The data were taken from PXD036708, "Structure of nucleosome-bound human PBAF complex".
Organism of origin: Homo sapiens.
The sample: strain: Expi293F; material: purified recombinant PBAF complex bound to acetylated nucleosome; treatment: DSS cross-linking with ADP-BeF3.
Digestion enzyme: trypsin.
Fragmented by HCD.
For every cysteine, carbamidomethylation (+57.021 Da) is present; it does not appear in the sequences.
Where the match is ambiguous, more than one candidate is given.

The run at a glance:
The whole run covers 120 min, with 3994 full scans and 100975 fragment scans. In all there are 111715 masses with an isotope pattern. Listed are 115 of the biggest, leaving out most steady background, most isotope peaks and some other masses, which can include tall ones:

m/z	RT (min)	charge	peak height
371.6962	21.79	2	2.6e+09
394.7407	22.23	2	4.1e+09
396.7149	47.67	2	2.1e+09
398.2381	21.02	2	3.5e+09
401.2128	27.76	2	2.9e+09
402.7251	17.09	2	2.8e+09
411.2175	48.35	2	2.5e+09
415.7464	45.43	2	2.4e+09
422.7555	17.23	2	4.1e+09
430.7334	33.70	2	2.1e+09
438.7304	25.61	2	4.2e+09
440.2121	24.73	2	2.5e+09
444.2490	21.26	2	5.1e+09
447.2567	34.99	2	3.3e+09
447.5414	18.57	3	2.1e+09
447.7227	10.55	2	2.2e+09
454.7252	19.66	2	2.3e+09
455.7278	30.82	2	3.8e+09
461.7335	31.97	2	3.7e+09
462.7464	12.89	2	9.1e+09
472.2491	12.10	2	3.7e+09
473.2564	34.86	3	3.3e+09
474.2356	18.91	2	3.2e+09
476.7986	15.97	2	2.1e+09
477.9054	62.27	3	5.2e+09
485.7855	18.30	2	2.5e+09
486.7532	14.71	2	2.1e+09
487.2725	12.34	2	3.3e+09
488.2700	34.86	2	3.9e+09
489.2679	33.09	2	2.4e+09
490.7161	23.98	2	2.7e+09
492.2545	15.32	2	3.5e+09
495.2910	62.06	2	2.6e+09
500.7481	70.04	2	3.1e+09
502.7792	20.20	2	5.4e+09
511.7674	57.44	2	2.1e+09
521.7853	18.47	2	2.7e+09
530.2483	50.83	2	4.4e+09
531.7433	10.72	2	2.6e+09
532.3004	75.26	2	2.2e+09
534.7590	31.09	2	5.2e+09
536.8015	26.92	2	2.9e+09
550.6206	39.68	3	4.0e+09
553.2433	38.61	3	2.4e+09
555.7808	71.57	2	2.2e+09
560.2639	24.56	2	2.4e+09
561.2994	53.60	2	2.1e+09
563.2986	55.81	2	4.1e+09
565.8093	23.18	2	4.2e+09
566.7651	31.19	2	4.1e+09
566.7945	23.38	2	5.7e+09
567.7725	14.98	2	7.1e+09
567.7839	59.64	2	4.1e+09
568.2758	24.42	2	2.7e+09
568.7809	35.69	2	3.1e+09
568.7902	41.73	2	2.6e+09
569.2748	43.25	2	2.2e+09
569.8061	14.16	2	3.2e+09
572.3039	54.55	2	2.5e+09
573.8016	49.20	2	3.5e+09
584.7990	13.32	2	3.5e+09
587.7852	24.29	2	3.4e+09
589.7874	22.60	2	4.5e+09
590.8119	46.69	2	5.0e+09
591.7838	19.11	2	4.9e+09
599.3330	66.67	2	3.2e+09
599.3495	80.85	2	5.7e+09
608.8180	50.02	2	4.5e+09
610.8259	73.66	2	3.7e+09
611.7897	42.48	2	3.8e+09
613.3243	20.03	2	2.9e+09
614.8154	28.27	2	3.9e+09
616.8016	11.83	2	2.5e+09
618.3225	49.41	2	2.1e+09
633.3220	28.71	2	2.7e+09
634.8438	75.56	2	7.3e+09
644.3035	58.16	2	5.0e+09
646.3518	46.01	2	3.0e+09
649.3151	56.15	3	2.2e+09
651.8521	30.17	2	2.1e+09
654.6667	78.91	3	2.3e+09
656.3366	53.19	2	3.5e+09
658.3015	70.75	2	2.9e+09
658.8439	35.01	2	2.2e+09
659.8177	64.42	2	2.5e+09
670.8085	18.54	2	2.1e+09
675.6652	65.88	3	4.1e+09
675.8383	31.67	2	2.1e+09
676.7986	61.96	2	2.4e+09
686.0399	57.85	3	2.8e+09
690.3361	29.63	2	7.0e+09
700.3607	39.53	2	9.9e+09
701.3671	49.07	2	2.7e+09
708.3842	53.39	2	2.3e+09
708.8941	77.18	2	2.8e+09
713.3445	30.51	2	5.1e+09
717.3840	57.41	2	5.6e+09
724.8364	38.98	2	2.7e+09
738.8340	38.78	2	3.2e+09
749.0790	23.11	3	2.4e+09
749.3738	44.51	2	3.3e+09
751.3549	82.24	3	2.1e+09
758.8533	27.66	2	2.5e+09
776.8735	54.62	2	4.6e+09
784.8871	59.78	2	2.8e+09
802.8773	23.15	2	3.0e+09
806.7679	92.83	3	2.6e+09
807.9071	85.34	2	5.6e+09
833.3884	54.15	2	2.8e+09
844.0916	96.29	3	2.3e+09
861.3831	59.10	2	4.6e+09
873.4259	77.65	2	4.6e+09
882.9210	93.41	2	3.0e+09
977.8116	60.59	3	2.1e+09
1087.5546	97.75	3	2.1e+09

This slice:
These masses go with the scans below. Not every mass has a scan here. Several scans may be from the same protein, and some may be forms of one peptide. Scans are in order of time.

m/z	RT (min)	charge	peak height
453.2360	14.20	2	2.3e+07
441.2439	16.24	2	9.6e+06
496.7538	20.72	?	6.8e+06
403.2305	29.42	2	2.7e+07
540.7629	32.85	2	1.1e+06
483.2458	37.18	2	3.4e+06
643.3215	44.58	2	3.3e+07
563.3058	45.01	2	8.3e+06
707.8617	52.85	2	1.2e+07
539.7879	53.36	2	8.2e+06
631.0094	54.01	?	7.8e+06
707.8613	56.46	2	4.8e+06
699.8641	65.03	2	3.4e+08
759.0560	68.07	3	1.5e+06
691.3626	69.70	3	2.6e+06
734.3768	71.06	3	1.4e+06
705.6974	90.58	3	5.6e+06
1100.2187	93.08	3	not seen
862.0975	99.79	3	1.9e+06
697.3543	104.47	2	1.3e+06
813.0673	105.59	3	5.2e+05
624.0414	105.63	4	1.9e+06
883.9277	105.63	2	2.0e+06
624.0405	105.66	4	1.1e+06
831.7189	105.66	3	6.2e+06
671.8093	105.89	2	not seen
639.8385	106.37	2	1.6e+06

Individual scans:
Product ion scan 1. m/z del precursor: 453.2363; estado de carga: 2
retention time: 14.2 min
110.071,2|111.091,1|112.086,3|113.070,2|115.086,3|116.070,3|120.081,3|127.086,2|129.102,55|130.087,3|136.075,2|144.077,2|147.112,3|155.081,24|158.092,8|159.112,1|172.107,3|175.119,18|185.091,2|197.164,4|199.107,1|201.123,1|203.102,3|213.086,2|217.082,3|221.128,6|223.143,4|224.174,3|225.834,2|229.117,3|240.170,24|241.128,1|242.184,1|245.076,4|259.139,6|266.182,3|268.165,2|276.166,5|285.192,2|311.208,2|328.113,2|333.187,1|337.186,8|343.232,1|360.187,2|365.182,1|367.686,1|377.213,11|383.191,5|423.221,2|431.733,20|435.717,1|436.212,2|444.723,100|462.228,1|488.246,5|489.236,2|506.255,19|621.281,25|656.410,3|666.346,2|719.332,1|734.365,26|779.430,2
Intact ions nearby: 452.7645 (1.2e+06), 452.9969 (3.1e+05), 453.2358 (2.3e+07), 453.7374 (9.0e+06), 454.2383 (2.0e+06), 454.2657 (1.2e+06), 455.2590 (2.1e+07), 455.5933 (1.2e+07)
Interpretation: [Carbamyl]-KLDETTR
Assignment confidence: fairly confident, 90%
From: Bromodomain-containing protein 7 (BRD7, Q9NPI1)
Ions assigned: 112.086 [imm R-NH3], 158.092 [y(1)-NH3], 172.107 [b(1)], 175.119 [y(1)], 185.091 [internal TT-H2O], 201.123 [internal LD-CO], 203.102 [internal TT], 217.082 [internal DE-CO], 229.117 [internal LD], 245.076 [internal DE], 259.139 [y(2)-NH3], 268.165 [b(2)-NH3], 276.166 [y(2)], 285.192 [b(2)], 360.187 [y(3)-NH3], 367.686 [y(6) 2+], 377.213 [y(3)], 383.191 [b(3)-NH3], 444.723 [precursor-NH3 2+], 488.246 [y(4)-H2O], 506.255 [y(4)], 621.281 [y(5)], 734.365 [y(6)]

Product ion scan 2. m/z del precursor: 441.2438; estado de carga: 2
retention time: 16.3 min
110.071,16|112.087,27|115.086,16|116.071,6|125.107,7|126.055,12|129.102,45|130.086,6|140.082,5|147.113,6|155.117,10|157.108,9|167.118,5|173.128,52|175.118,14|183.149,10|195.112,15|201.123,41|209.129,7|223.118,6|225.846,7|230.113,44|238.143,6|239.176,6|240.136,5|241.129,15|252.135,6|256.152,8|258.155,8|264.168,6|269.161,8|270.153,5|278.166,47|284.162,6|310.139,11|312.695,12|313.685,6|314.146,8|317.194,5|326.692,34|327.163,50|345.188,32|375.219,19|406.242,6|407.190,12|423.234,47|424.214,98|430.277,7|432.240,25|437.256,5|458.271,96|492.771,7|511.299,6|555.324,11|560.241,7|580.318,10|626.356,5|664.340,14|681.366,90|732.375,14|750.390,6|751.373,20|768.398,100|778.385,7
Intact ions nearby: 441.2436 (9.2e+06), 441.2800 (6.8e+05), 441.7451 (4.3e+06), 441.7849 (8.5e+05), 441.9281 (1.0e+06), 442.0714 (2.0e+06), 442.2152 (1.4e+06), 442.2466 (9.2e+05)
Interpretation: LSTRPPPN
Assignment confidence: confident, 99%
From: Bromodomain-containing protein 7 (BRD7, Q9NPI1)
Ions assigned: 112.087 [imm R-NH3], 167.118 [internal PP-CO], 173.128 [a(2)], 195.112 [internal PP], 201.123 [b(2)], 230.113 [y(2)], 258.155 [internal TR], 269.161 [b(5)-H2O 2+], 278.166 [b(5) 2+], 284.162 [b(3)-H2O], 310.139 [y(3)-NH3], 326.692 [b(6) 2+], 327.163 [y(3)], 345.188 [internal STR], 375.219 [b(7) 2+], 407.190 [y(4)-NH3], 424.214 [y(4)], 430.277 [a(4)], 432.240 [precursor-H2O 2+], 458.271 [b(4)], 555.324 [b(5)], 580.318 [y(5)], 664.340 [y(6)-NH3], 681.366 [y(6)], 750.390 [y(7)-H2O], 751.373 [y(7)-NH3], 768.398 [y(7)]

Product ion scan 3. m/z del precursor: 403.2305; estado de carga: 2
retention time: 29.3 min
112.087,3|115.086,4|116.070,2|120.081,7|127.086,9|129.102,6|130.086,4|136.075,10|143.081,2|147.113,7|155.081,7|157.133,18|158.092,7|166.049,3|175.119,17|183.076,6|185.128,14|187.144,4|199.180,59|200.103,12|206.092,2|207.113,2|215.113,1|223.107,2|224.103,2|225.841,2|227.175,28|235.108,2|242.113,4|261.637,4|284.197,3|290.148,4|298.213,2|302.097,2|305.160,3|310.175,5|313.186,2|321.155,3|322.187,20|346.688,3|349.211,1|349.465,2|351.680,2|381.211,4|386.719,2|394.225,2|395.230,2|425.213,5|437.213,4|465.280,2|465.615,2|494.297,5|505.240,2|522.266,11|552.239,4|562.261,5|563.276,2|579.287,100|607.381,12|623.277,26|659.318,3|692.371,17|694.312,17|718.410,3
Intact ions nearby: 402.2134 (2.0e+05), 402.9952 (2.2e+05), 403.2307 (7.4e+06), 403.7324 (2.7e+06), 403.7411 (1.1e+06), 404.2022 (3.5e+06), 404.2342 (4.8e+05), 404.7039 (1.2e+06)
Interpretation: LLGPSYR
Assignment confidence: confident, 98%
From: Bromodomain-containing protein 7 (BRD7, Q9NPI1)
Ions assigned: 112.087 [imm R-NH3], 127.086 [internal GP-CO], 136.075 [imm Y], 155.081 [internal GP], 158.092 [y(1)-NH3], 175.119 [y(1)], 199.180 [a(2)], 224.103 [internal GPS-H2O], 227.175 [b(2)], 242.113 [internal GPS], 261.637 [y(4) 2+], 284.197 [b(3)], 290.148 [y(5) 2+], 321.155 [y(2)-NH3], 346.688 [y(6) 2+], 394.225 [precursor-H2O 2+], 425.213 [y(3)], 505.240 [y(4)-NH3], 522.266 [y(4)], 562.261 [y(5)-NH3], 579.287 [y(5)], 692.371 [y(6)]

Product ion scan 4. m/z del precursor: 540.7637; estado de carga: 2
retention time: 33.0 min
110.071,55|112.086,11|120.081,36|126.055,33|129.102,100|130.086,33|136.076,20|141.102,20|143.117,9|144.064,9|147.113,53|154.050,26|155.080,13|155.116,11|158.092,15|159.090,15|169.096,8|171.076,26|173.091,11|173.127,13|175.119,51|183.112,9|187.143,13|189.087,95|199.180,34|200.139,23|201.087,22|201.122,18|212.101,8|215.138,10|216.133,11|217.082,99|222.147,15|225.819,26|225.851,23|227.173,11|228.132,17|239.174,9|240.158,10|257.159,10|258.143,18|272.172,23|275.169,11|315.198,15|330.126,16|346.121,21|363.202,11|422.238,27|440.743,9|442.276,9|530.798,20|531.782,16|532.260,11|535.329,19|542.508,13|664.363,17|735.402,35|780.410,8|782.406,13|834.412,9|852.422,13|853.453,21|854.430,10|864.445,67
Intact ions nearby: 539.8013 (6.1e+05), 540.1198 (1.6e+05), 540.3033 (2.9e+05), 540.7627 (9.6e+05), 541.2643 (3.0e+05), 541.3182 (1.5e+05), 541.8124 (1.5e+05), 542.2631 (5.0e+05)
Interpretation: SEEAEIFQK
Assignment confidence: confident, 99%
From: Bromodomain-containing protein 7 (BRD7, Q9NPI1)
Ions assigned: 120.081 [imm F], 129.102 [y(1)-H2O], 130.086 [y(1)-NH3], 147.113 [y(1)], 189.087 [a(2)], 217.082 [b(2)], 257.159 [y(2)-H2O], 258.143 [y(2)-NH3], 275.169 [y(2)], 330.126 [internal EEA], 346.121 [b(3)], 422.238 [y(3)], 535.329 [y(4)], 664.363 [y(5)], 735.402 [y(6)], 864.445 [y(7)]

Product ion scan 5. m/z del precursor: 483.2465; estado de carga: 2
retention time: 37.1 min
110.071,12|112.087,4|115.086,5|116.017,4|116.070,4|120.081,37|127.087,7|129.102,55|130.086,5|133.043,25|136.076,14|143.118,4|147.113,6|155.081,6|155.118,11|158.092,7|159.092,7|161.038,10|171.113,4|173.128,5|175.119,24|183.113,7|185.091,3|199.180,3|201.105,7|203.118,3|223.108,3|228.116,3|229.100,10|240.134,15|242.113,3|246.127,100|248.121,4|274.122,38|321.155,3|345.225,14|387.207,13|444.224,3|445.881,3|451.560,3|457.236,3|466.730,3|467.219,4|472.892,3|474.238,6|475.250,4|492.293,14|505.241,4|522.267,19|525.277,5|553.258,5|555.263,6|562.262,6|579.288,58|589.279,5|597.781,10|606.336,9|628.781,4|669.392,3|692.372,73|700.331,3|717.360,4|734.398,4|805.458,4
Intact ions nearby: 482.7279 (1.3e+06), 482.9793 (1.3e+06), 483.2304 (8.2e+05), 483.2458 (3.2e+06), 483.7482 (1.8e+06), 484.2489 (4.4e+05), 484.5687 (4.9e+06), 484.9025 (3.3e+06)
Compared with scan 3, this peptide measures about 160.03 Da heavier. Recurring here: scan 3's y(1), y(4), y(5) and y(6). Moved by the same mass: scan 3's b(2) to 387.207 (b(3) here), b(3) to 444.224 (b(4) here).
Interpretation: CLLGPSYR
Assignment confidence: confident, 99%
From: Bromodomain-containing protein 7 (BRD7, Q9NPI1)
Ions assigned: 112.087 [imm R-NH3], 127.087 [internal GP-CO], 133.043 [a(1)], 136.076 [imm Y], 143.118 [internal LG-CO], 155.081 [internal GP], 158.092 [y(1)-NH3], 171.113 [internal LG], 175.119 [y(1)], 185.091 [internal PS], 242.113 [internal GPS], 246.127 [a(2)], 274.122 [b(2)], 321.155 [y(2)-NH3], 387.207 [b(3)], 444.224 [b(4)], 474.238 [precursor-H2O 2+], 505.241 [y(4)-NH3], 522.267 [y(4)], 562.262 [y(5)-NH3], 579.288 [y(5)], 692.372 [y(6)], 805.458 [y(7)]

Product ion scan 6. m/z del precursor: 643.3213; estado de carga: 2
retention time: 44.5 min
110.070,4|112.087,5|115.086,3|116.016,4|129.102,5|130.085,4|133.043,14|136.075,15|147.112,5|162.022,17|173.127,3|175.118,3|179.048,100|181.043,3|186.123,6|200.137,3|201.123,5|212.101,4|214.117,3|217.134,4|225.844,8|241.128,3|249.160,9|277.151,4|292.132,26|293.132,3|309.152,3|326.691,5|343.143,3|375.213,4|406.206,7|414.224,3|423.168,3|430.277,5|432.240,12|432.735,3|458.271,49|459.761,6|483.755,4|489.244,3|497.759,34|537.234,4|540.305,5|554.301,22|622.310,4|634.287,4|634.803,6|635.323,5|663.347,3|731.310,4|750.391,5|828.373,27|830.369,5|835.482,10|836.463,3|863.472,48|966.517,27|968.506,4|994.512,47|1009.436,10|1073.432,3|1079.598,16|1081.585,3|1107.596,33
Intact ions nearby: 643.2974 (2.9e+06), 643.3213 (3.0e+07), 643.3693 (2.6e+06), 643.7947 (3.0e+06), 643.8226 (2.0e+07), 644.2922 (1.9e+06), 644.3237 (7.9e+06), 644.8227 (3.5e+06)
Relative to scan 2, the neutral mass is about 404.15 Da heavier. The peaks in common include that scan's b(2), b(4) and b(6) 2+. Moved by the same mass: scan 2's y(4) to 828.373 (y(7) here).
Interpretation: LSTRPPPNMIC
Assignment confidence: confident, 99%
From: Bromodomain-containing protein 7 (BRD7, Q9NPI1)
Ions assigned: 112.087 [imm R-NH3], 133.043 [imm C(cam)], 173.127 [a(2)], 179.048 [y(1)], 201.123 [b(2)], 212.101 [internal PN], 292.132 [y(2)], 309.152 [internal PPN], 326.691 [b(6) 2+], 343.143 [internal PNM], 406.206 [internal PPPN], 423.168 [y(3)], 430.277 [a(4)], 432.240 [b(8) 2+], 458.271 [b(4)], 489.244 [b(9)-NH3 2+], 497.759 [b(9) 2+], 554.301 [b(10) 2+], 634.803 [precursor-NH3 2+], 828.373 [y(7)], 835.482 [a(8)], 863.472 [b(8)], 966.517 [a(9)], 994.512 [b(9)], 1079.598 [a(10)], 1107.596 [b(10)]

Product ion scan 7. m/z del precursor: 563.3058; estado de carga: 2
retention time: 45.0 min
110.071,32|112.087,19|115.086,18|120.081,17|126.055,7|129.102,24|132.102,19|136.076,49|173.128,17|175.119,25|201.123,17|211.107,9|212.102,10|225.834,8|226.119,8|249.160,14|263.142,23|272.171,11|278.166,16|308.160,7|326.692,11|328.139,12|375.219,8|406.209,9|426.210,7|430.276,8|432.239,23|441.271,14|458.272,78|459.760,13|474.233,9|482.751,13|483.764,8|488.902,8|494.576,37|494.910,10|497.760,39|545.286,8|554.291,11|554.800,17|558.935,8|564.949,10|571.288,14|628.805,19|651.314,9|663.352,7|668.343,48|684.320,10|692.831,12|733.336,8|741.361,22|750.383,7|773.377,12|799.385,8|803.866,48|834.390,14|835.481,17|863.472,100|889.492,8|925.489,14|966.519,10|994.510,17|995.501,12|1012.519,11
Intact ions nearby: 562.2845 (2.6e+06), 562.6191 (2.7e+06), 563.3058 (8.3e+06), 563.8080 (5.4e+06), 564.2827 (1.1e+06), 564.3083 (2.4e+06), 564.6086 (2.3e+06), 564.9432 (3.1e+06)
Against scan 6, the neutral mass is about 160.03 Da lighter. The peaks in common include scan 6's b(2), b(4), b(6) 2+, b(8), b(8) 2+, b(9) and b(9) 2+. Moved by the same mass: that scan's y(2) to 132.102 (y(1) here), y(3) to 263.142 (y(2) here), y(7) to 668.343 (y(6) here).
Interpretation: LSTRPPPNMI
Assignment confidence: confident, 99%
From: Bromodomain-containing protein 7 (BRD7, Q9NPI1)
Ions assigned: 112.087 [imm R-NH3], 132.102 [y(1)], 173.128 [a(2)], 201.123 [b(2)], 212.102 [internal PN], 263.142 [y(2)], 278.166 [b(5) 2+], 326.692 [b(6) 2+], 375.219 [b(7) 2+], 406.209 [internal PPPN], 430.276 [a(4)], 432.239 [b(8) 2+], 458.272 [b(4)], 474.233 [y(4)], 497.760 [b(9) 2+], 571.288 [y(5)], 651.314 [y(6)-NH3], 668.343 [y(6)], 835.481 [a(8)], 863.472 [b(8)], 925.489 [y(8)], 966.519 [a(9)], 994.510 [b(9)], 995.501 [y(9)-NH3], 1012.519 [y(9)]

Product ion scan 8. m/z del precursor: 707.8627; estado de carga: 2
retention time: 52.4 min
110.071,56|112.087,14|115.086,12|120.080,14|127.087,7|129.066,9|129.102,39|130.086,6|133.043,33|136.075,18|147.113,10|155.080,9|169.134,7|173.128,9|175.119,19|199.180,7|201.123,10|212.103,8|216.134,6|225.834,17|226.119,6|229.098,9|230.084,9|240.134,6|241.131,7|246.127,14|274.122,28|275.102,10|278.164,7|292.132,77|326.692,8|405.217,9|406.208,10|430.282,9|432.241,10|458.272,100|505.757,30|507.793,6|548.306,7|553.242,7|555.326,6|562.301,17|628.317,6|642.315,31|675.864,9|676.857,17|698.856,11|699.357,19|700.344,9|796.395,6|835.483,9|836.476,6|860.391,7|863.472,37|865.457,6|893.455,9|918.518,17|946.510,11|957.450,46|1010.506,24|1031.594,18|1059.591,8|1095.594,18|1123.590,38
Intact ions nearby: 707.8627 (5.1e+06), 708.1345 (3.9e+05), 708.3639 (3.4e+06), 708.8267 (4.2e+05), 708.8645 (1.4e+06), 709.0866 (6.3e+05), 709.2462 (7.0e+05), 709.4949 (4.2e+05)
Relative to scan 6, this peptide measures about 129.08 Da heavier. Recurring here: scan 6's b(2), b(4), b(6) 2+, b(8) and b(8) 2+. Shifted by that mass, divided by the ion's charge: scan 6's b(9) to 1123.590 (b(10) here), b(9) 2+ to 562.301 (b(10) 2+ here), y(7) to 957.450 (y(8) here).
Interpretation: LSTRPPPNM[Oxidation]ICL
Assignment confidence: confident, 99%
From: Bromodomain-containing protein 7 (BRD7, Q9NPI1)
Ions assigned: 112.087 [imm R-NH3], 133.043 [imm C(cam)], 173.128 [a(2)], 201.123 [b(2)], 212.103 [internal PN], 274.122 [y(2)-H2O], 292.132 [y(2)], 326.692 [b(6) 2+], 405.217 [y(3)], 406.208 [internal PPPN], 432.241 [b(8) 2+], 458.272 [b(4)], 505.757 [b(9) 2+], 553.242 [internal PPPNM[Oxidation]], 555.326 [b(5)], 562.301 [b(10) 2+], 642.315 [b(11) 2+], 675.864 [precursor-CH4SO 2+], 698.856 [precursor-H2O 2+], 835.483 [a(8)], 860.391 [y(7)], 863.472 [b(8)], 893.455 [y(8)-CH4SO], 946.510 [b(9)-CH4SO], 957.450 [y(8)], 1010.506 [b(9)], 1059.591 [b(10)-CH4SO], 1095.594 [a(10)], 1123.590 [b(10)]

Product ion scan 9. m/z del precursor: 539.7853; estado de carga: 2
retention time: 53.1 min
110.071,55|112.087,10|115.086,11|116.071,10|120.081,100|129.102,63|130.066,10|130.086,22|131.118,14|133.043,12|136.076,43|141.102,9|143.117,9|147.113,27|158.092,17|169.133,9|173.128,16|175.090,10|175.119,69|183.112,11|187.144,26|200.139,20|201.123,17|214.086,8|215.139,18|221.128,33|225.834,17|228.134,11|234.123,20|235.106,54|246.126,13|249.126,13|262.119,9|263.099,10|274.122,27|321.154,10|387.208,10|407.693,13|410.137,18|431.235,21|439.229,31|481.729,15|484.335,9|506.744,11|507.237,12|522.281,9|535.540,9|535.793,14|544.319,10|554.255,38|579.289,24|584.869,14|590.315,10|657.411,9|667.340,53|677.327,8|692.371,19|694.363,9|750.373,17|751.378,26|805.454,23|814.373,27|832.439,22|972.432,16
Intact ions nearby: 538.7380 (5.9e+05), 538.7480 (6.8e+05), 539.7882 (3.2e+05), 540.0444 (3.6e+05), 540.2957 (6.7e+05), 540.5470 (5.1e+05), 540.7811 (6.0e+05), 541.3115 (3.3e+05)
Against scan 5, the neutral mass is about 113.08 Da heavier. Shared peaks include that scan's y(1), y(5), y(6) and y(7). Shifted by that mass: scan 5's b(2) to 387.208 (b(3) here).
Interpretation: ICLLGPSYR
Assignment confidence: fairly confident, 95%
From: Bromodomain-containing protein 7 (BRD7, Q9NPI1)
Ions assigned: 112.087 [imm R-NH3], 133.043 [imm C(cam)], 136.076 [imm Y], 158.092 [y(1)-NH3], 175.119 [y(1)], 246.126 [a(2)], 274.122 [b(2)], 321.154 [y(2)-NH3], 387.208 [b(3)], 579.289 [y(5)], 692.371 [y(6)], 805.454 [y(7)]

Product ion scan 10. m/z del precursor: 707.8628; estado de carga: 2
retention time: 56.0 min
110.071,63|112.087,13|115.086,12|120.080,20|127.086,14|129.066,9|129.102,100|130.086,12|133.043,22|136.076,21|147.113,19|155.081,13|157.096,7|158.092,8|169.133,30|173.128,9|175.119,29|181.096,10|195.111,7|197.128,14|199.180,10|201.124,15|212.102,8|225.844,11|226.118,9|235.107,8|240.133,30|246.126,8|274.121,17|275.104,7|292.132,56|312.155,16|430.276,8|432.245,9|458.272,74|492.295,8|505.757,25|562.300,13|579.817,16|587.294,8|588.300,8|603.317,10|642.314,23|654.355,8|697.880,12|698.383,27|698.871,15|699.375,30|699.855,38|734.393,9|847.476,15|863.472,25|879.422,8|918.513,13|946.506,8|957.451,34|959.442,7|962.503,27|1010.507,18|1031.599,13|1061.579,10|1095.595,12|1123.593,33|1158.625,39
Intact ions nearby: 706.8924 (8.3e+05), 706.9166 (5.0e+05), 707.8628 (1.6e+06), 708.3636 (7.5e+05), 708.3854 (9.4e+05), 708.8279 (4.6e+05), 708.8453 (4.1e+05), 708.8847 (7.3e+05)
Same precursor as scan 8, but 4 min later. Recurring here: that scan's b(8) 2+, b(9), b(9) 2+, b(10), b(10) 2+, b(11) 2+, y(2) and y(8).
Interpretation: LSTRPPPNM[Oxidation]ICL
Assignment confidence: confident, 99%
From: Bromodomain-containing protein 7 (BRD7, Q9NPI1)
Ions assigned: 112.087 [imm R-NH3], 133.043 [imm C(cam)], 173.128 [a(2)], 201.124 [b(2)], 274.121 [y(2)-H2O], 292.132 [y(2)], 430.276 [a(4)], 432.245 [b(8) 2+], 458.272 [b(4)], 505.757 [b(9) 2+], 562.300 [b(10) 2+], 642.314 [b(11) 2+], 863.472 [b(8)], 946.506 [b(9)-CH4SO], 957.451 [y(8)], 1010.507 [b(9)], 1095.595 [a(10)], 1123.593 [b(10)]

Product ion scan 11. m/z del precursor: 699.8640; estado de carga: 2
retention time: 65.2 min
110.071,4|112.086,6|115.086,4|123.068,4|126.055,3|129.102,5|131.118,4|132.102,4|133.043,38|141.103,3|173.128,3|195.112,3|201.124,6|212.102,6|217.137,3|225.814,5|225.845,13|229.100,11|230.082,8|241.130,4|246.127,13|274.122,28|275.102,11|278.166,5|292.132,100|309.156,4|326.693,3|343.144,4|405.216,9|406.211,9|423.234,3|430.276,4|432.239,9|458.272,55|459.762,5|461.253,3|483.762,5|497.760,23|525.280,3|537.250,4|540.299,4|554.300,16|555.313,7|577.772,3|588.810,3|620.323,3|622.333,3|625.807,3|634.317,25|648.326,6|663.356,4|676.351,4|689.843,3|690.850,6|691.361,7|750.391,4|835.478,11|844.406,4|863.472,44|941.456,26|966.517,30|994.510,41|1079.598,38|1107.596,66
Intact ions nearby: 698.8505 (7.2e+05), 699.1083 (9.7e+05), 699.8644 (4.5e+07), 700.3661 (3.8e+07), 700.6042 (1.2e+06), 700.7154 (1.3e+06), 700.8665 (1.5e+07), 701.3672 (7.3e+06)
Against scan 8, this peptide measures about 16.00 Da lighter. The peaks in common include that scan's b(2), b(4), b(6) 2+, b(8), b(8) 2+, y(2) and y(3). Shifted by that mass, divided by the ion's charge: scan 8's b(9) to 994.510, b(9) 2+ to 497.760, b(10) to 1107.596, b(10) 2+ to 554.300, b(11) 2+ to 634.317.
Interpretation: LSTRPPPNMICL
Assignment confidence: confident, 99%
From: Bromodomain-containing protein 7 (BRD7, Q9NPI1)
Ions assigned: 112.086 [imm R-NH3], 132.102 [y(1)], 133.043 [imm C(cam)], 173.128 [a(2)], 195.112 [internal PP], 201.124 [b(2)], 212.102 [internal PN], 274.122 [y(2)-H2O], 292.132 [y(2)], 309.156 [internal PPN], 326.693 [b(6) 2+], 343.144 [internal PNM], 405.216 [y(3)], 406.211 [internal PPPN], 423.234 [b(8)-H2O 2+], 430.276 [a(4)], 432.239 [b(8) 2+], 458.272 [b(4)], 497.760 [b(9) 2+], 537.250 [internal PPPNM], 554.300 [b(10) 2+], 625.807 [b(11)-NH3 2+], 634.317 [b(11) 2+], 835.478 [a(8)], 844.406 [y(7)], 863.472 [b(8)], 941.456 [y(8)], 966.517 [a(9)], 994.510 [b(9)], 1079.598 [a(10)], 1107.596 [b(10)]

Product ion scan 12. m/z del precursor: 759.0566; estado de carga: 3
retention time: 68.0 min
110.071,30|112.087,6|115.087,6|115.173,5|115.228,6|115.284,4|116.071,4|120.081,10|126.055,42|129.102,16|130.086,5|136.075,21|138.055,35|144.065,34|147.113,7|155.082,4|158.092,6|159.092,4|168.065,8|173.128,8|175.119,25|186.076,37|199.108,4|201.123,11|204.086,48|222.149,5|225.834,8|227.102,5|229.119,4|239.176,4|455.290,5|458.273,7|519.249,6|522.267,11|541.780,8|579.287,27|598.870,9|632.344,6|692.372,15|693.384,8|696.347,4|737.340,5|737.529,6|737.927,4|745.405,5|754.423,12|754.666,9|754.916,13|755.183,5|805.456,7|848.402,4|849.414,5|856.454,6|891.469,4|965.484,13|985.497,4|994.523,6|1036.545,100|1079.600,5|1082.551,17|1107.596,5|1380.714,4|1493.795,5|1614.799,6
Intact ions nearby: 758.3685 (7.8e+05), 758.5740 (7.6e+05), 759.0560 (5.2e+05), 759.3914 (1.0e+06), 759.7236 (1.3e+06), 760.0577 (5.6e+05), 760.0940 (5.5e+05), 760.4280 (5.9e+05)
Interpretation: LSTRPPPNMICLLGPSYR with O-linked sugar of composition HexNAc1 (+203.079 Da) (unlocalised)
Assignment confidence: fairly confident, 90%
From: Bromodomain-containing protein 7 (BRD7, Q9NPI1)
Ions assigned: 112.087 [imm R-NH3], 136.075 [imm Y], 138.055 [HexNAc fragment], 144.065 [HexNAc fragment], 155.082 [internal GP], 158.092 [y(1)-NH3], 168.065 [HexNAc-2H2O], 173.128 [a(2)], 175.119 [y(1)], 186.076 [HexNAc-H2O], 201.123 [b(2)], 204.086 [HexNAc], 458.273 [b(4)], 522.267 [y(4)], 579.287 [y(5)], 692.372 [y(6)], 805.456 [y(7)], 965.484 [y(8)], 1036.545 [Y0 2+], 1079.600 [a(10)], 1107.596 [b(10)], 1380.714 [b(12)], 1493.795 [b(13)], 1614.799 [y(14)]

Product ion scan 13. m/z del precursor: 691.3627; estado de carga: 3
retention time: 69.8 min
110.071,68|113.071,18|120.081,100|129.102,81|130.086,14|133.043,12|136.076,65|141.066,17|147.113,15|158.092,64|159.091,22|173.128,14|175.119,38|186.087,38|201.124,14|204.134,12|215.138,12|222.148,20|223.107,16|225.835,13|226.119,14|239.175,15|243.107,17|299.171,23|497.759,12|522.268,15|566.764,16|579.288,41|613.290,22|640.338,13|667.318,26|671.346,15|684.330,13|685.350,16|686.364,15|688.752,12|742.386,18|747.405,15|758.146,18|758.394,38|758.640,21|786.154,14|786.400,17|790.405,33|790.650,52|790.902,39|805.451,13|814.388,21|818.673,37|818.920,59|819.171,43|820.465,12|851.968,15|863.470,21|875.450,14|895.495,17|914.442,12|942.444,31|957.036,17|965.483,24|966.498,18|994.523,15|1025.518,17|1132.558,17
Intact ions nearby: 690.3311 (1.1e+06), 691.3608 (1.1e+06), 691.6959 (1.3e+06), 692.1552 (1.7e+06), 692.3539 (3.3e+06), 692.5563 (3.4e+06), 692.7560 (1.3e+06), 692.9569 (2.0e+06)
Compared with scan 11, this peptide measures about 673.35 Da heavier. The peaks in common include scan 11's b(2), b(8), b(9) and b(9) 2+. Moved by the same mass: that scan's y(1) to 805.451 (y(7) here), y(2) to 965.483 (y(8) here).
Interpretation: LSTRPPPNMICLLGPSYR
Assignment confidence: fairly confident, 90%
From: Bromodomain-containing protein 7 (BRD7, Q9NPI1)
Ions assigned: 133.043 [imm C(cam)], 136.076 [imm Y], 158.092 [y(1)-NH3], 173.128 [a(2)], 175.119 [y(1)], 201.124 [b(2)], 497.759 [b(9) 2+], 522.268 [y(4)], 579.288 [y(5)], 685.350 [precursor-H2O 3+], 747.405 [b(13) 2+], 805.451 [y(7)], 863.470 [b(8)], 965.483 [y(8)], 994.523 [b(9)]

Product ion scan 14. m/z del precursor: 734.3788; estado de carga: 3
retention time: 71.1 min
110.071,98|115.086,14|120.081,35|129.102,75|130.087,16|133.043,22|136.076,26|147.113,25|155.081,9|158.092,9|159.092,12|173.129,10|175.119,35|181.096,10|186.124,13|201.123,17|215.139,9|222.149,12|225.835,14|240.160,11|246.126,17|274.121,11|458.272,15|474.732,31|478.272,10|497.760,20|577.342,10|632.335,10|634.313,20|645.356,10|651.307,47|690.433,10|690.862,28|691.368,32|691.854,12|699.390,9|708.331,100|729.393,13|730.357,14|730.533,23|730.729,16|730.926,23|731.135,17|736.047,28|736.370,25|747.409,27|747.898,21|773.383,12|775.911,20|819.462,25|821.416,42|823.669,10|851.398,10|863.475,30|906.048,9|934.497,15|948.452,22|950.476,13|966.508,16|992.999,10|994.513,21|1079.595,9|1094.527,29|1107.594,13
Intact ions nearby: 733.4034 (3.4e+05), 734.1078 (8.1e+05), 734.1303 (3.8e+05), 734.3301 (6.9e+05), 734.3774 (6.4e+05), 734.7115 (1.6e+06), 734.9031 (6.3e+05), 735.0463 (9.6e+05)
Relative to scan 13, this peptide measures about 129.05 Da heavier. Recurring here: scan 13's b(2), b(8), b(9), b(9) 2+ and b(13) 2+. Moved by the same mass: scan 13's y(4) to 651.307 (y(5) here), y(5) to 708.331 (y(6) here), y(7) to 934.497 (y(8) here), y(8) to 1094.527 (y(9) here).
Interpretation: LSTRPPPNMICLLGPSYRE
Assignment confidence: confident, 99%
From: Bromodomain-containing protein 7 (BRD7, Q9NPI1)
Ions assigned: 133.043 [imm C(cam)], 136.076 [imm Y], 173.129 [a(2)], 201.123 [b(2)], 458.272 [b(4)], 497.760 [b(9) 2+], 634.313 [b(11) 2+], 651.307 [y(5)], 690.862 [b(12) 2+], 691.368 [b(12) 2+ M+1], 708.331 [y(6)], 747.409 [b(13) 2+], 775.911 [b(14) 2+], 821.416 [y(7)], 863.475 [b(8)], 934.497 [y(8)], 950.476 [y(16) 2+], 994.513 [b(9)], 1079.595 [a(10)], 1094.527 [y(9)], 1107.594 [b(10)]

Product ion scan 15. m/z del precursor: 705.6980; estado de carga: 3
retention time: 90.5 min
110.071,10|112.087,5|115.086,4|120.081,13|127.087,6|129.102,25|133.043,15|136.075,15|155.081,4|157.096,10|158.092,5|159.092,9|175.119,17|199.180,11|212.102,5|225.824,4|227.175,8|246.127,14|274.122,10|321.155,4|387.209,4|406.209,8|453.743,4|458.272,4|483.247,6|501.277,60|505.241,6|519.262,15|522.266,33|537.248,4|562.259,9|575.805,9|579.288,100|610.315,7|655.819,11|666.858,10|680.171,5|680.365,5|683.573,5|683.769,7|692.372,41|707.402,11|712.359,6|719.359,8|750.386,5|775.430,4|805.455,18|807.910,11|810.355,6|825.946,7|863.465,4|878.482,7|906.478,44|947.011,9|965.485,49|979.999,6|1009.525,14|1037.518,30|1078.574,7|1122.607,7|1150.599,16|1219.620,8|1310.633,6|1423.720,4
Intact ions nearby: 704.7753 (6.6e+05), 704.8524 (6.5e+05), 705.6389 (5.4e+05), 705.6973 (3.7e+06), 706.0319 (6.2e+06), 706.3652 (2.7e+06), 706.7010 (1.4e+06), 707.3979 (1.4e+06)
Against scan 13, this peptide measures about 43.01 Da heavier. Recurring here: that scan's y(1), y(4), y(5), y(7) and y(8). Shifted by that mass, divided by the ion's charge: that scan's b(8) to 906.478, b(9) to 1037.518, b(9) 2+ to 519.262.
Interpretation: [Carbamyl]-LSTRPPPNMICLLGPSYR
Assignment confidence: fairly confident, 85%
Runners-up: another sequence or form (doubtful, 15%)
From: Bromodomain-containing protein 7 (BRD7, Q9NPI1)
Ions assigned: 112.087 [imm R-NH3], 127.087 [internal GP-CO], 129.102 [a(1)], 133.043 [imm C(cam)], 136.075 [imm Y], 155.081 [internal GP], 157.096 [b(1)], 158.092 [y(1)-NH3], 175.119 [y(1)], 199.180 [internal LL-CO], 212.102 [internal PN], 227.175 [internal LL], 246.127 [internal IC-CO], 274.122 [internal IC], 321.155 [y(2)-NH3], 406.209 [internal PPPN], 453.743 [b(8) 2+], 483.247 [y(8) 2+], 501.277 [b(4)], 505.241 [y(4)-NH3], 519.262 [b(9) 2+], 522.266 [y(4)], 537.248 [internal PPPNM], 562.259 [y(5)-NH3], 575.805 [b(10) 2+], 579.288 [y(5)], 655.819 [b(11) 2+], 692.372 [y(6)], 712.359 [b(12) 2+], 805.455 [y(7)], 807.910 [y(14) 2+], 878.482 [a(8)], 906.478 [b(8)], 965.485 [y(8)], 979.999 [y(17) 2+], 1009.525 [a(9)], 1037.518 [b(9)], 1078.574 [y(9)], 1122.607 [a(10)], 1150.599 [b(10)], 1310.633 [b(11)], 1423.720 [b(12)]

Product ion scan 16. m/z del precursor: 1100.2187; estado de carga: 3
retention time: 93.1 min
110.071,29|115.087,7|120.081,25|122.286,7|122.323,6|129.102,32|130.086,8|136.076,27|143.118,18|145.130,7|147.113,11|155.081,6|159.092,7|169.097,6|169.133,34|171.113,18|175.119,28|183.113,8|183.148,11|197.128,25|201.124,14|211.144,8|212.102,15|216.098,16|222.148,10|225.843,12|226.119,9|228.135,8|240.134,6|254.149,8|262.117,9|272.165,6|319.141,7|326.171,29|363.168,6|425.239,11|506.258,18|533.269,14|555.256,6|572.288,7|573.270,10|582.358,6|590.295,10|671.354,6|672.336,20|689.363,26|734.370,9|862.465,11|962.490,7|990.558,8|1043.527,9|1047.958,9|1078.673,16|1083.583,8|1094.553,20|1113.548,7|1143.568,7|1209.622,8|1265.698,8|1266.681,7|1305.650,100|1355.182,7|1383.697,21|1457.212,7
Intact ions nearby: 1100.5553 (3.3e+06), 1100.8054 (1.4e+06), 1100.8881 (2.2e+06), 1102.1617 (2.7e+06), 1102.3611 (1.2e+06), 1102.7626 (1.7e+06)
Against scan 1, the neutral mass is about 2393.18 Da heavier. Shared peaks include scan 1's y(1), y(4) and y(6).
Interpretation: AVTNFGVPVEVFDSEEAEIFQKKLDETTR
Assignment confidence: fairly confident, 90%
From: Bromodomain-containing protein 7 (BRD7, Q9NPI1)
Ions assigned: 120.081 [imm F], 143.118 [a(2)], 169.133 [internal VP-CO], 171.113 [b(2)], 175.119 [y(1)], 183.113 [internal VT-H2O], 197.128 [internal VP], 201.124 [internal VT], 216.098 [internal TN], 254.149 [b(3)-H2O], 262.117 [internal NF], 272.165 [b(3)], 319.141 [internal NFG], 326.171 [internal PVE], 363.168 [internal TNF], 425.239 [internal VPVE], 506.258 [y(4)], 533.269 [b(5)], 572.288 [b(6)-H2O], 573.270 [b(6)-NH3], 590.295 [b(6)], 671.354 [b(7)-H2O], 672.336 [b(7)-NH3], 689.363 [b(7)], 734.370 [y(6)], 862.465 [y(7)], 962.490 [y(16) 2+], 990.558 [y(8)], 1043.527 [y(27) 3+], 1094.553 [precursor-NH3 3+], 1265.698 [y(10)], 1305.650 [y(22) 2+], 1355.182 [y(23) 2+], 1383.697 [y(24) 2+]

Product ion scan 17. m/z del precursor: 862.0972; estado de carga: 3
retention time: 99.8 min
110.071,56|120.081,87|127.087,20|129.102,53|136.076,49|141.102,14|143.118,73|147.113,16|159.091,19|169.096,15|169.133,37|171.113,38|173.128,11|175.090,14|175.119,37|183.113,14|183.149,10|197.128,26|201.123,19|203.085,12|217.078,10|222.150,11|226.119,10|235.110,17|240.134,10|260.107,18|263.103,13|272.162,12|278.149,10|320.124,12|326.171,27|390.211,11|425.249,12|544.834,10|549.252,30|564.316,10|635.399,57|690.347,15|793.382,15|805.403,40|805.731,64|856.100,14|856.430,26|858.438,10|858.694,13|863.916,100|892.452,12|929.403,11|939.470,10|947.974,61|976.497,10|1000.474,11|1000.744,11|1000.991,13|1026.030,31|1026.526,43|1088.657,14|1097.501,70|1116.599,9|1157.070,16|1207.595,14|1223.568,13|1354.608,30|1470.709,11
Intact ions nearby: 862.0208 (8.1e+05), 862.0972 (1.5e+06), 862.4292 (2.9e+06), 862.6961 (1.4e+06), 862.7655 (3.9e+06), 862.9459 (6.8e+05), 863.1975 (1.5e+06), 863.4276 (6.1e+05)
Against scan 16, this peptide measures about 714.36 Da lighter. Recurring here: that scan's b(2) and b(3). Moved by the same mass, divided by the ion's charge: that scan's y(27) 3+ to 805.403 (y(21) 3+ here).
Interpretation: AVTN[Deamidated]FGVPVEVFDSEEAEIFQKK
Assignment confidence: leaning, 80%
Runners-up: another sequence or form (doubtful, 20%)
From: Bromodomain-containing protein 7 (BRD7, Q9NPI1), if the peptide is right
Ions assigned: 120.081 [imm F], 129.102 [y(1)-H2O], 143.118 [a(2)], 147.113 [y(1)], 171.113 [b(2)], 272.162 [b(3)], 320.124 [internal N[Deamidated]FG], 326.171 [internal PVE], 690.347 [b(7)], 805.403 [y(21) 3+], 805.731 [y(21) 3+ M+1], 856.100 [precursor-H2O 3+], 856.430 [precursor-NH3 3+], 939.470 [y(16)-NH3 2+], 947.974 [y(16) 2+], 1026.030 [y(18) 2+], 1026.526 [y(18) 2+ M+1], 1157.070 [y(20) 2+], 1207.595 [y(21) 2+], 1470.709 [y(12)]

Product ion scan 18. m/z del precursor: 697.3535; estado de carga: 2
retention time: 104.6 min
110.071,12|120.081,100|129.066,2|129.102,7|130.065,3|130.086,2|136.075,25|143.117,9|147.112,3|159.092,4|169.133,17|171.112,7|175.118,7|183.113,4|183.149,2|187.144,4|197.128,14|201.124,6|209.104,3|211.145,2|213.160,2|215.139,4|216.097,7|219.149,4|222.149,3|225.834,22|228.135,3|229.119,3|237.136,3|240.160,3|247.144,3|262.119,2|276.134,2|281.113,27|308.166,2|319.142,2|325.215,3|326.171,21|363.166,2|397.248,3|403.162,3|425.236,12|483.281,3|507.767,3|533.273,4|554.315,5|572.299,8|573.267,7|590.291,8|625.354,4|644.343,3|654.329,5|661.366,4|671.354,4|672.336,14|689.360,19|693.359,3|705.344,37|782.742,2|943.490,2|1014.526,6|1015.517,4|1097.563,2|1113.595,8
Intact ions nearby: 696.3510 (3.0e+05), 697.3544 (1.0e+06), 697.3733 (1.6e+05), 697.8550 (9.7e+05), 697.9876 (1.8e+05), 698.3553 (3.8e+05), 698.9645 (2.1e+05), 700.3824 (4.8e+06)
Compared with scan 16, the neutral mass is about 1904.94 Da lighter. Shared peaks include scan 16's b(2), b(5), b(6) and b(7).
Interpretation: AVTNFGVPVEVFD
Assignment confidence: confident, 99%
From: Bromodomain-containing protein 7 (BRD7, Q9NPI1)
Ions assigned: 120.081 [imm F], 143.117 [a(2)], 169.133 [internal VP-CO], 171.112 [b(2)], 183.113 [internal VT-H2O], 197.128 [internal VP], 201.124 [internal VT], 216.097 [internal TN], 219.149 [internal VF-CO], 229.119 [internal VE], 247.144 [internal VF], 262.119 [internal NF], 281.113 [y(2)], 319.142 [internal NFG], 326.171 [internal PVE], 363.166 [internal TNF], 425.236 [internal VPVE], 533.273 [b(5)], 573.267 [b(6)-NH3], 590.291 [b(6)], 661.366 [a(7)], 671.354 [b(7)-H2O], 672.336 [b(7)-NH3], 689.360 [b(7)], 705.344 [y(6)], 1014.526 [b(10)], 1113.595 [b(11)]

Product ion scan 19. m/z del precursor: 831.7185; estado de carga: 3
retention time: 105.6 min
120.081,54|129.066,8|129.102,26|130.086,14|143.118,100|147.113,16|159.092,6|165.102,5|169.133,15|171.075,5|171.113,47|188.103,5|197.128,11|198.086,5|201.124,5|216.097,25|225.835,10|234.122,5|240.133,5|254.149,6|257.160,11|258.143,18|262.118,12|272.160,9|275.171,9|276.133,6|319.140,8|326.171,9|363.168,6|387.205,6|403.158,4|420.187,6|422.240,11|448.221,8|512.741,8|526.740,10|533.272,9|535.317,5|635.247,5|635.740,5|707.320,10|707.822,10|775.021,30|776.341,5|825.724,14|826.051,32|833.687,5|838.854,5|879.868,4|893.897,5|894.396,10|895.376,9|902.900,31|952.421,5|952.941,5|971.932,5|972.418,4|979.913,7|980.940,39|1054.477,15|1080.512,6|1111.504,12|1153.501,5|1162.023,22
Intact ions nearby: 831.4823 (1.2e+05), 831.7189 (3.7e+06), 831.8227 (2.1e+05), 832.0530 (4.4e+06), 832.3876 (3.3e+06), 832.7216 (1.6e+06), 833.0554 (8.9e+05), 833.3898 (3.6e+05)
Compared with scan 16, this peptide measures about 805.50 Da lighter. The peaks in common include scan 16's b(2), b(3) and b(5). Shifted by that mass, divided by the ion's charge: scan 16's y(22) 2+ to 902.900 (y(15) 2+ here), y(24) 2+ to 980.940 (y(17) 2+ here), y(27) 3+ to 775.021 (y(20) 3+ here).
Interpretation: AVTNFGVPVEVFDSEEAEIFQK with a calcium ion in place of two protons (+37.947 Da); the site is not settled
Assignment confidence: fairly confident, 90%
From: Bromodomain-containing protein 7 (BRD7, Q9NPI1)
Ions assigned: 120.081 [imm F], 129.102 [y(1)-H2O], 130.086 [y(1)-NH3], 143.118 [a(2)], 147.113 [y(1)], 169.133 [internal VP-CO], 171.113 [b(2)], 188.103 [internal TN-CO], 197.128 [internal VP], 198.086 [internal TN-H2O], 201.124 [internal VT], 216.097 [internal TN], 234.122 [internal NF-CO], 254.149 [b(3)-H2O], 257.160 [y(2)-H2O], 258.143 [y(2)-NH3], 262.118 [internal NF], 272.160 [b(3)], 275.171 [y(2)], 276.133 [internal FQ], 319.140 [internal NFG], 363.168 [internal TNF], 420.187 [internal TNFG], 422.240 [y(3)], 533.272 [b(5)], 535.317 [y(4)], 775.021 [y(20) 3+], 825.724 [precursor-H2O 3+], 826.051 [precursor-NH3 3+], 893.897 [y(15)-H2O 2+], 894.396 [y(15)-NH3 2+], 902.900 [y(15) 2+], 971.932 [y(17)-H2O 2+], 980.940 [y(17) 2+], 1054.477 [y(18) 2+], 1080.512 [y(9)], 1111.504 [y(19) 2+], 1153.501 [y(20)-NH3 2+], 1162.023 [y(20) 2+]

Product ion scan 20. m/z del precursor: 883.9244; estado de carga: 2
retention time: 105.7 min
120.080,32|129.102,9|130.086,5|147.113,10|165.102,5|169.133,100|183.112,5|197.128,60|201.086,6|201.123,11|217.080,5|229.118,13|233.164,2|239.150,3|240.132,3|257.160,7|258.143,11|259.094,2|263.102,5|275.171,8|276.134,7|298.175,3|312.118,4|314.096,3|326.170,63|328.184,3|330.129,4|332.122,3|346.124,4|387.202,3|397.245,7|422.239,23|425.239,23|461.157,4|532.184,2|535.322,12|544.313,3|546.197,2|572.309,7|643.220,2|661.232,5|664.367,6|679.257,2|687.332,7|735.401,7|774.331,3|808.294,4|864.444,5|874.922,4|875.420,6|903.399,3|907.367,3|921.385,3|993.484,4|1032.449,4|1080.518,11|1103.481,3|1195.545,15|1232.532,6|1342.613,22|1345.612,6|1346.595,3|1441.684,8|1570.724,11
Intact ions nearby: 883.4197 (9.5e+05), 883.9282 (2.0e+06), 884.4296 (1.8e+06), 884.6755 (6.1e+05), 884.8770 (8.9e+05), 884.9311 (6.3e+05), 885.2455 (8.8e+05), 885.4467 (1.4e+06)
Compared with scan 4, the neutral mass is about 686.32 Da heavier. Shared peaks include scan 4's y(1), y(2), y(3), y(4), y(5), y(6) and y(7). Shifted by that mass: scan 4's b(2) to 903.399 (b(8) here), b(3) to 1032.449 (b(9) here).
Interpretation: PVEVFDSEEAEIFQK
Assignment confidence: confident, 99%
From: Bromodomain-containing protein 7 (BRD7, Q9NPI1)
Ions assigned: 120.080 [imm F], 129.102 [y(1)-H2O], 130.086 [y(1)-NH3], 147.113 [y(1)], 169.133 [a(2)], 197.128 [b(2)], 201.086 [internal EA], 201.123 [internal VE-CO], 217.080 [internal SE], 229.118 [internal VE], 257.160 [y(2)-H2O], 258.143 [y(2)-NH3], 259.094 [internal EE], 263.102 [internal FD], 275.171 [y(2)], 276.134 [internal FQ], 298.175 [a(3)], 312.118 [internal EEA-H2O], 326.170 [b(3)], 328.184 [internal VEV], 330.129 [internal EEA], 346.124 [internal SEE], 397.245 [a(4)], 422.239 [y(3)], 425.239 [b(4)], 535.322 [y(4)], 544.313 [a(5)], 572.309 [b(5)], 664.367 [y(5)], 687.332 [b(6)], 735.401 [y(6)], 864.444 [y(7)], 874.922 [precursor-H2O 2+], 875.420 [precursor-NH3 2+], 903.399 [b(8)], 993.484 [y(8)], 1032.449 [b(9)], 1080.518 [y(9)], 1103.481 [b(10)], 1195.545 [y(10)], 1232.532 [b(11)], 1342.613 [y(11)], 1345.612 [b(12)], 1441.684 [y(12)], 1570.724 [y(13)]

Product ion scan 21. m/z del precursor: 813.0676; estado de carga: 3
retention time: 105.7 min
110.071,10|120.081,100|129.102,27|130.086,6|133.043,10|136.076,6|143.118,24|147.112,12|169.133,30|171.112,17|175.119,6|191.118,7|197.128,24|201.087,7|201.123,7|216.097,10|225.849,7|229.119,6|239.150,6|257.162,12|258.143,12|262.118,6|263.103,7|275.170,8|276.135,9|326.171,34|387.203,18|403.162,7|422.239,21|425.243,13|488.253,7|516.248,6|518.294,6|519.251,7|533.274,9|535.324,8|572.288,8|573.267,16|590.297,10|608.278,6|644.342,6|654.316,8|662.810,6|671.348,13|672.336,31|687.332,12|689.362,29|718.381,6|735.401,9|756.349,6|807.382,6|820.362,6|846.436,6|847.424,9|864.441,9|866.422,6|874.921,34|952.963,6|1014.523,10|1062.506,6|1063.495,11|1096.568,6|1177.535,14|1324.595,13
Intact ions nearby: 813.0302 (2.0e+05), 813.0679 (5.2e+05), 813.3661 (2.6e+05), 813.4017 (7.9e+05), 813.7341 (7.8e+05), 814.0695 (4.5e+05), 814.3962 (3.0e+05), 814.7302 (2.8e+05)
Interpretation: AVTNFGVPVEVFDS[Dehydrated]EEAEIFQK
Assignment confidence: tentative, 45%
Runners-up: AVTNFGVPVEVFDSE[Dehydrated]EAEIFQK (doubtful, 30%); AVTNFGVPVEVFD[Dehydrated]SEEAEIFQK (doubtful, 10%); another sequence or form (doubtful, 15%)
From: Bromodomain-containing protein 7 (BRD7, Q9NPI1)
Ions assigned under the best match: 120.081 [imm F], 129.102 [y(1)-H2O], 130.086 [y(1)-NH3], 143.118 [a(2)], 147.112 [y(1)], 169.133 [internal VP-CO], 171.112 [b(2)], 197.128 [internal VP], 201.087 [internal EA], 201.123 [internal VT], 216.097 [internal TN], 229.119 [internal VE], 257.162 [y(2)-H2O], 258.143 [y(2)-NH3], 262.118 [internal NF], 263.103 [internal FD], 275.170 [y(2)], 276.135 [internal FQ], 326.171 [internal PVE], 422.239 [y(3)], 516.248 [b(5)-NH3], 518.294 [y(4)-NH3], 533.274 [b(5)], 535.324 [y(4)], 572.288 [b(6)-H2O], 573.267 [b(6)-NH3], 590.297 [b(6)], 662.810 [y(11) 2+], 671.348 [b(7)-H2O], 672.336 [b(7)-NH3], 687.332 [internal PVEVFD], 689.362 [b(7)], 718.381 [y(6)-NH3], 735.401 [y(6)], 807.382 [precursor-NH3 3+], 846.436 [y(7)-H2O], 847.424 [y(7)-NH3], 864.441 [y(7)], 874.921 [y(15) 2+], 952.963 [y(17) 2+], 1014.523 [b(10)], 1062.506 [y(9)], 1096.568 [b(11)-NH3], 1177.535 [y(10)], 1324.595 [y(11)]

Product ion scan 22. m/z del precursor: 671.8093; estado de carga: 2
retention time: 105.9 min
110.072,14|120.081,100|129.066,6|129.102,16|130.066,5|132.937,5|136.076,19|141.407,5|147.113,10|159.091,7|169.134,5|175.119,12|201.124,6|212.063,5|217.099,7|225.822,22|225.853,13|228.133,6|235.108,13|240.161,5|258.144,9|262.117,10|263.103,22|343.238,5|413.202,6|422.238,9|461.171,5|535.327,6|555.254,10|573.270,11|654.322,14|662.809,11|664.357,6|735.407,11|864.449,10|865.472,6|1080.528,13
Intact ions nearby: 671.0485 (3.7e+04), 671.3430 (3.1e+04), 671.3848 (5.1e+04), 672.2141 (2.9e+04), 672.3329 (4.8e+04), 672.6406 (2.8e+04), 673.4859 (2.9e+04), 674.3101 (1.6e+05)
Compared with scan 4, this peptide measures about 262.09 Da heavier. Recurring here: scan 4's y(1), y(3), y(4), y(5), y(6) and y(7).
Interpretation: FDSEEAEIFQK
Assignment confidence: confident, 99%
From: Bromodomain-containing protein 7 (BRD7, Q9NPI1)
Ions assigned: 120.081 [imm F], 129.102 [y(1)-H2O], 147.113 [y(1)], 235.108 [a(2)], 258.144 [y(2)-NH3], 263.103 [b(2)], 422.238 [y(3)], 461.171 [b(4)-H2O], 535.327 [y(4)], 662.809 [precursor-H2O 2+], 664.357 [y(5)], 735.407 [y(6)], 864.449 [y(7)], 1080.528 [y(9)]

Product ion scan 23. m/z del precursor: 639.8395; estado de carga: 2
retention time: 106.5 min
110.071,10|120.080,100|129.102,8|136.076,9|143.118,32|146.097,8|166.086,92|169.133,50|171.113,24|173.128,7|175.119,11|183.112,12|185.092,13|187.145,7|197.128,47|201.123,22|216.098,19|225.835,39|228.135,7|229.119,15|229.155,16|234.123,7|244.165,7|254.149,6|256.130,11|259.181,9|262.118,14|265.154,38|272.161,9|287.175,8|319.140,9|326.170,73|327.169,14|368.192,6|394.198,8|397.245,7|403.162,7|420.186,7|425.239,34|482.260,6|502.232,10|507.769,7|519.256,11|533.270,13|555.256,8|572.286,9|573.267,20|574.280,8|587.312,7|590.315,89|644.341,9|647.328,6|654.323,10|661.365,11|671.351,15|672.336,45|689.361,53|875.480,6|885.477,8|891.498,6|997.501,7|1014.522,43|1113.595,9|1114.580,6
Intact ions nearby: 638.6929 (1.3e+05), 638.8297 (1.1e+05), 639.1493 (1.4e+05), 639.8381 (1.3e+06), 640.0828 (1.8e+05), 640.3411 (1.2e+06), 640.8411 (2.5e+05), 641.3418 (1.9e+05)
Compared with scan 18, the neutral mass is about 115.03 Da lighter. The peaks in common include scan 18's b(2), b(5), b(7), b(10) and b(11). Moved by the same mass: that scan's y(2) to 166.086 (y(1) here), y(6) to 590.315 (y(5) here).
Interpretation: AVTNFGVPVEVF
Assignment confidence: confident, 99%
From: Bromodomain-containing protein 7 (BRD7, Q9NPI1)
Ions assigned: 120.080 [imm F], 143.118 [a(2)], 166.086 [y(1)], 169.133 [internal VP-CO], 171.113 [b(2)], 173.128 [internal VT-CO], 183.112 [internal VT-H2O], 197.128 [internal VP], 201.123 [internal VT], 216.098 [internal TN], 229.119 [internal VE], 234.123 [internal NF-CO], 244.165 [a(3)], 254.149 [b(3)-H2O], 262.118 [internal NF], 265.154 [y(2)], 272.161 [b(3)], 319.140 [internal NFG], 326.170 [internal PVE], 368.192 [b(4)-H2O], 394.198 [y(3)], 420.186 [internal TNFG], 425.239 [internal VPVE], 533.270 [b(5)], 572.286 [b(6)-H2O], 573.267 [b(6)-NH3], 590.315 [y(5)], 661.365 [a(7)], 671.351 [b(7)-H2O], 672.336 [b(7)-NH3], 689.361 [b(7)], 885.477 [b(9)], 997.501 [b(10)-NH3], 1014.522 [b(10)], 1113.595 [b(11)]

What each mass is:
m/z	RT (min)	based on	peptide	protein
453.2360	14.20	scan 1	[Carbamyl]-KLDETTR	BRD7
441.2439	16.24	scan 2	LSTRPPPN	BRD7
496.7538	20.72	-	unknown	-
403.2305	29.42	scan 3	LLGPSYR	BRD7
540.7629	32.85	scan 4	SEEAEIFQK	BRD7
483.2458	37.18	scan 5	CLLGPSYR	BRD7
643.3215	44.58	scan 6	LSTRPPPNMIC	BRD7
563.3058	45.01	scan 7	LSTRPPPNMI	BRD7
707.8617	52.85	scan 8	LSTRPPPNM[Oxidation]ICL	BRD7
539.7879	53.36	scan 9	ICLLGPSYR	BRD7
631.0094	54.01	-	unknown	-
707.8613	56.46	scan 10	LSTRPPPNM[Oxidation]ICL	BRD7
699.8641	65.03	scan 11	LSTRPPPNMICL	BRD7
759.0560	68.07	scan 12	LSTRPPPNMICLLGPSYR with O-linked sugar of composition HexNAc1 (+203.079 Da); the site is not settled	BRD7
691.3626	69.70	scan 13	LSTRPPPNMICLLGPSYR	BRD7
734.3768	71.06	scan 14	LSTRPPPNMICLLGPSYRE	BRD7
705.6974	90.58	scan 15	[Carbamyl]-LSTRPPPNMICLLGPSYR	BRD7
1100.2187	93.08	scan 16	AVTNFGVPVEVFDSEEAEIFQKKLDETTR	BRD7
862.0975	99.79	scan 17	AVTN[Deamidated]FGVPVEVFDSEEAEIFQKK (uncertain)	BRD7, if the peptide is right
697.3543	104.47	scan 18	AVTNFGVPVEVFD	BRD7
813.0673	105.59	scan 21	AVTNFGVPVEVFDS[Dehydrated]EEAEIFQK (site uncertain)	BRD7
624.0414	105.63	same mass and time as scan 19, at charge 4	AVTNFGVPVEVFDSEEAEIFQK with a calcium ion in place of two protons (+37.947 Da) (unlocalised)	BRD7
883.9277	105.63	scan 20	PVEVFDSEEAEIFQK	BRD7
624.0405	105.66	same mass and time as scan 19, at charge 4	AVTNFGVPVEVFDSEEAEIFQK + a calcium ion in place of two protons (+37.947 Da) (site open)	BRD7
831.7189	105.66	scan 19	AVTNFGVPVEVFDSEEAEIFQK, carrying a calcium ion in place of two protons (+37.947 Da) at an undetermined site	BRD7
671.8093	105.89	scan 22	FDSEEAEIFQK	BRD7
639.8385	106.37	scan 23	AVTNFGVPVEVF	BRD7

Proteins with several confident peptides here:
- Scans 1, 2, 3, 4, 5, 6, 7, 8, 9, 10, 11, 12, 13, 14, 15, 16, 18, 19, 20, 21, 22 and 23: 17 peptides of Bromodomain-containing protein 7 (BRD7, Q9NPI1). These scans cover residues 523-551 and 564-582 of its 651 residues. Scan 17 may belong here too.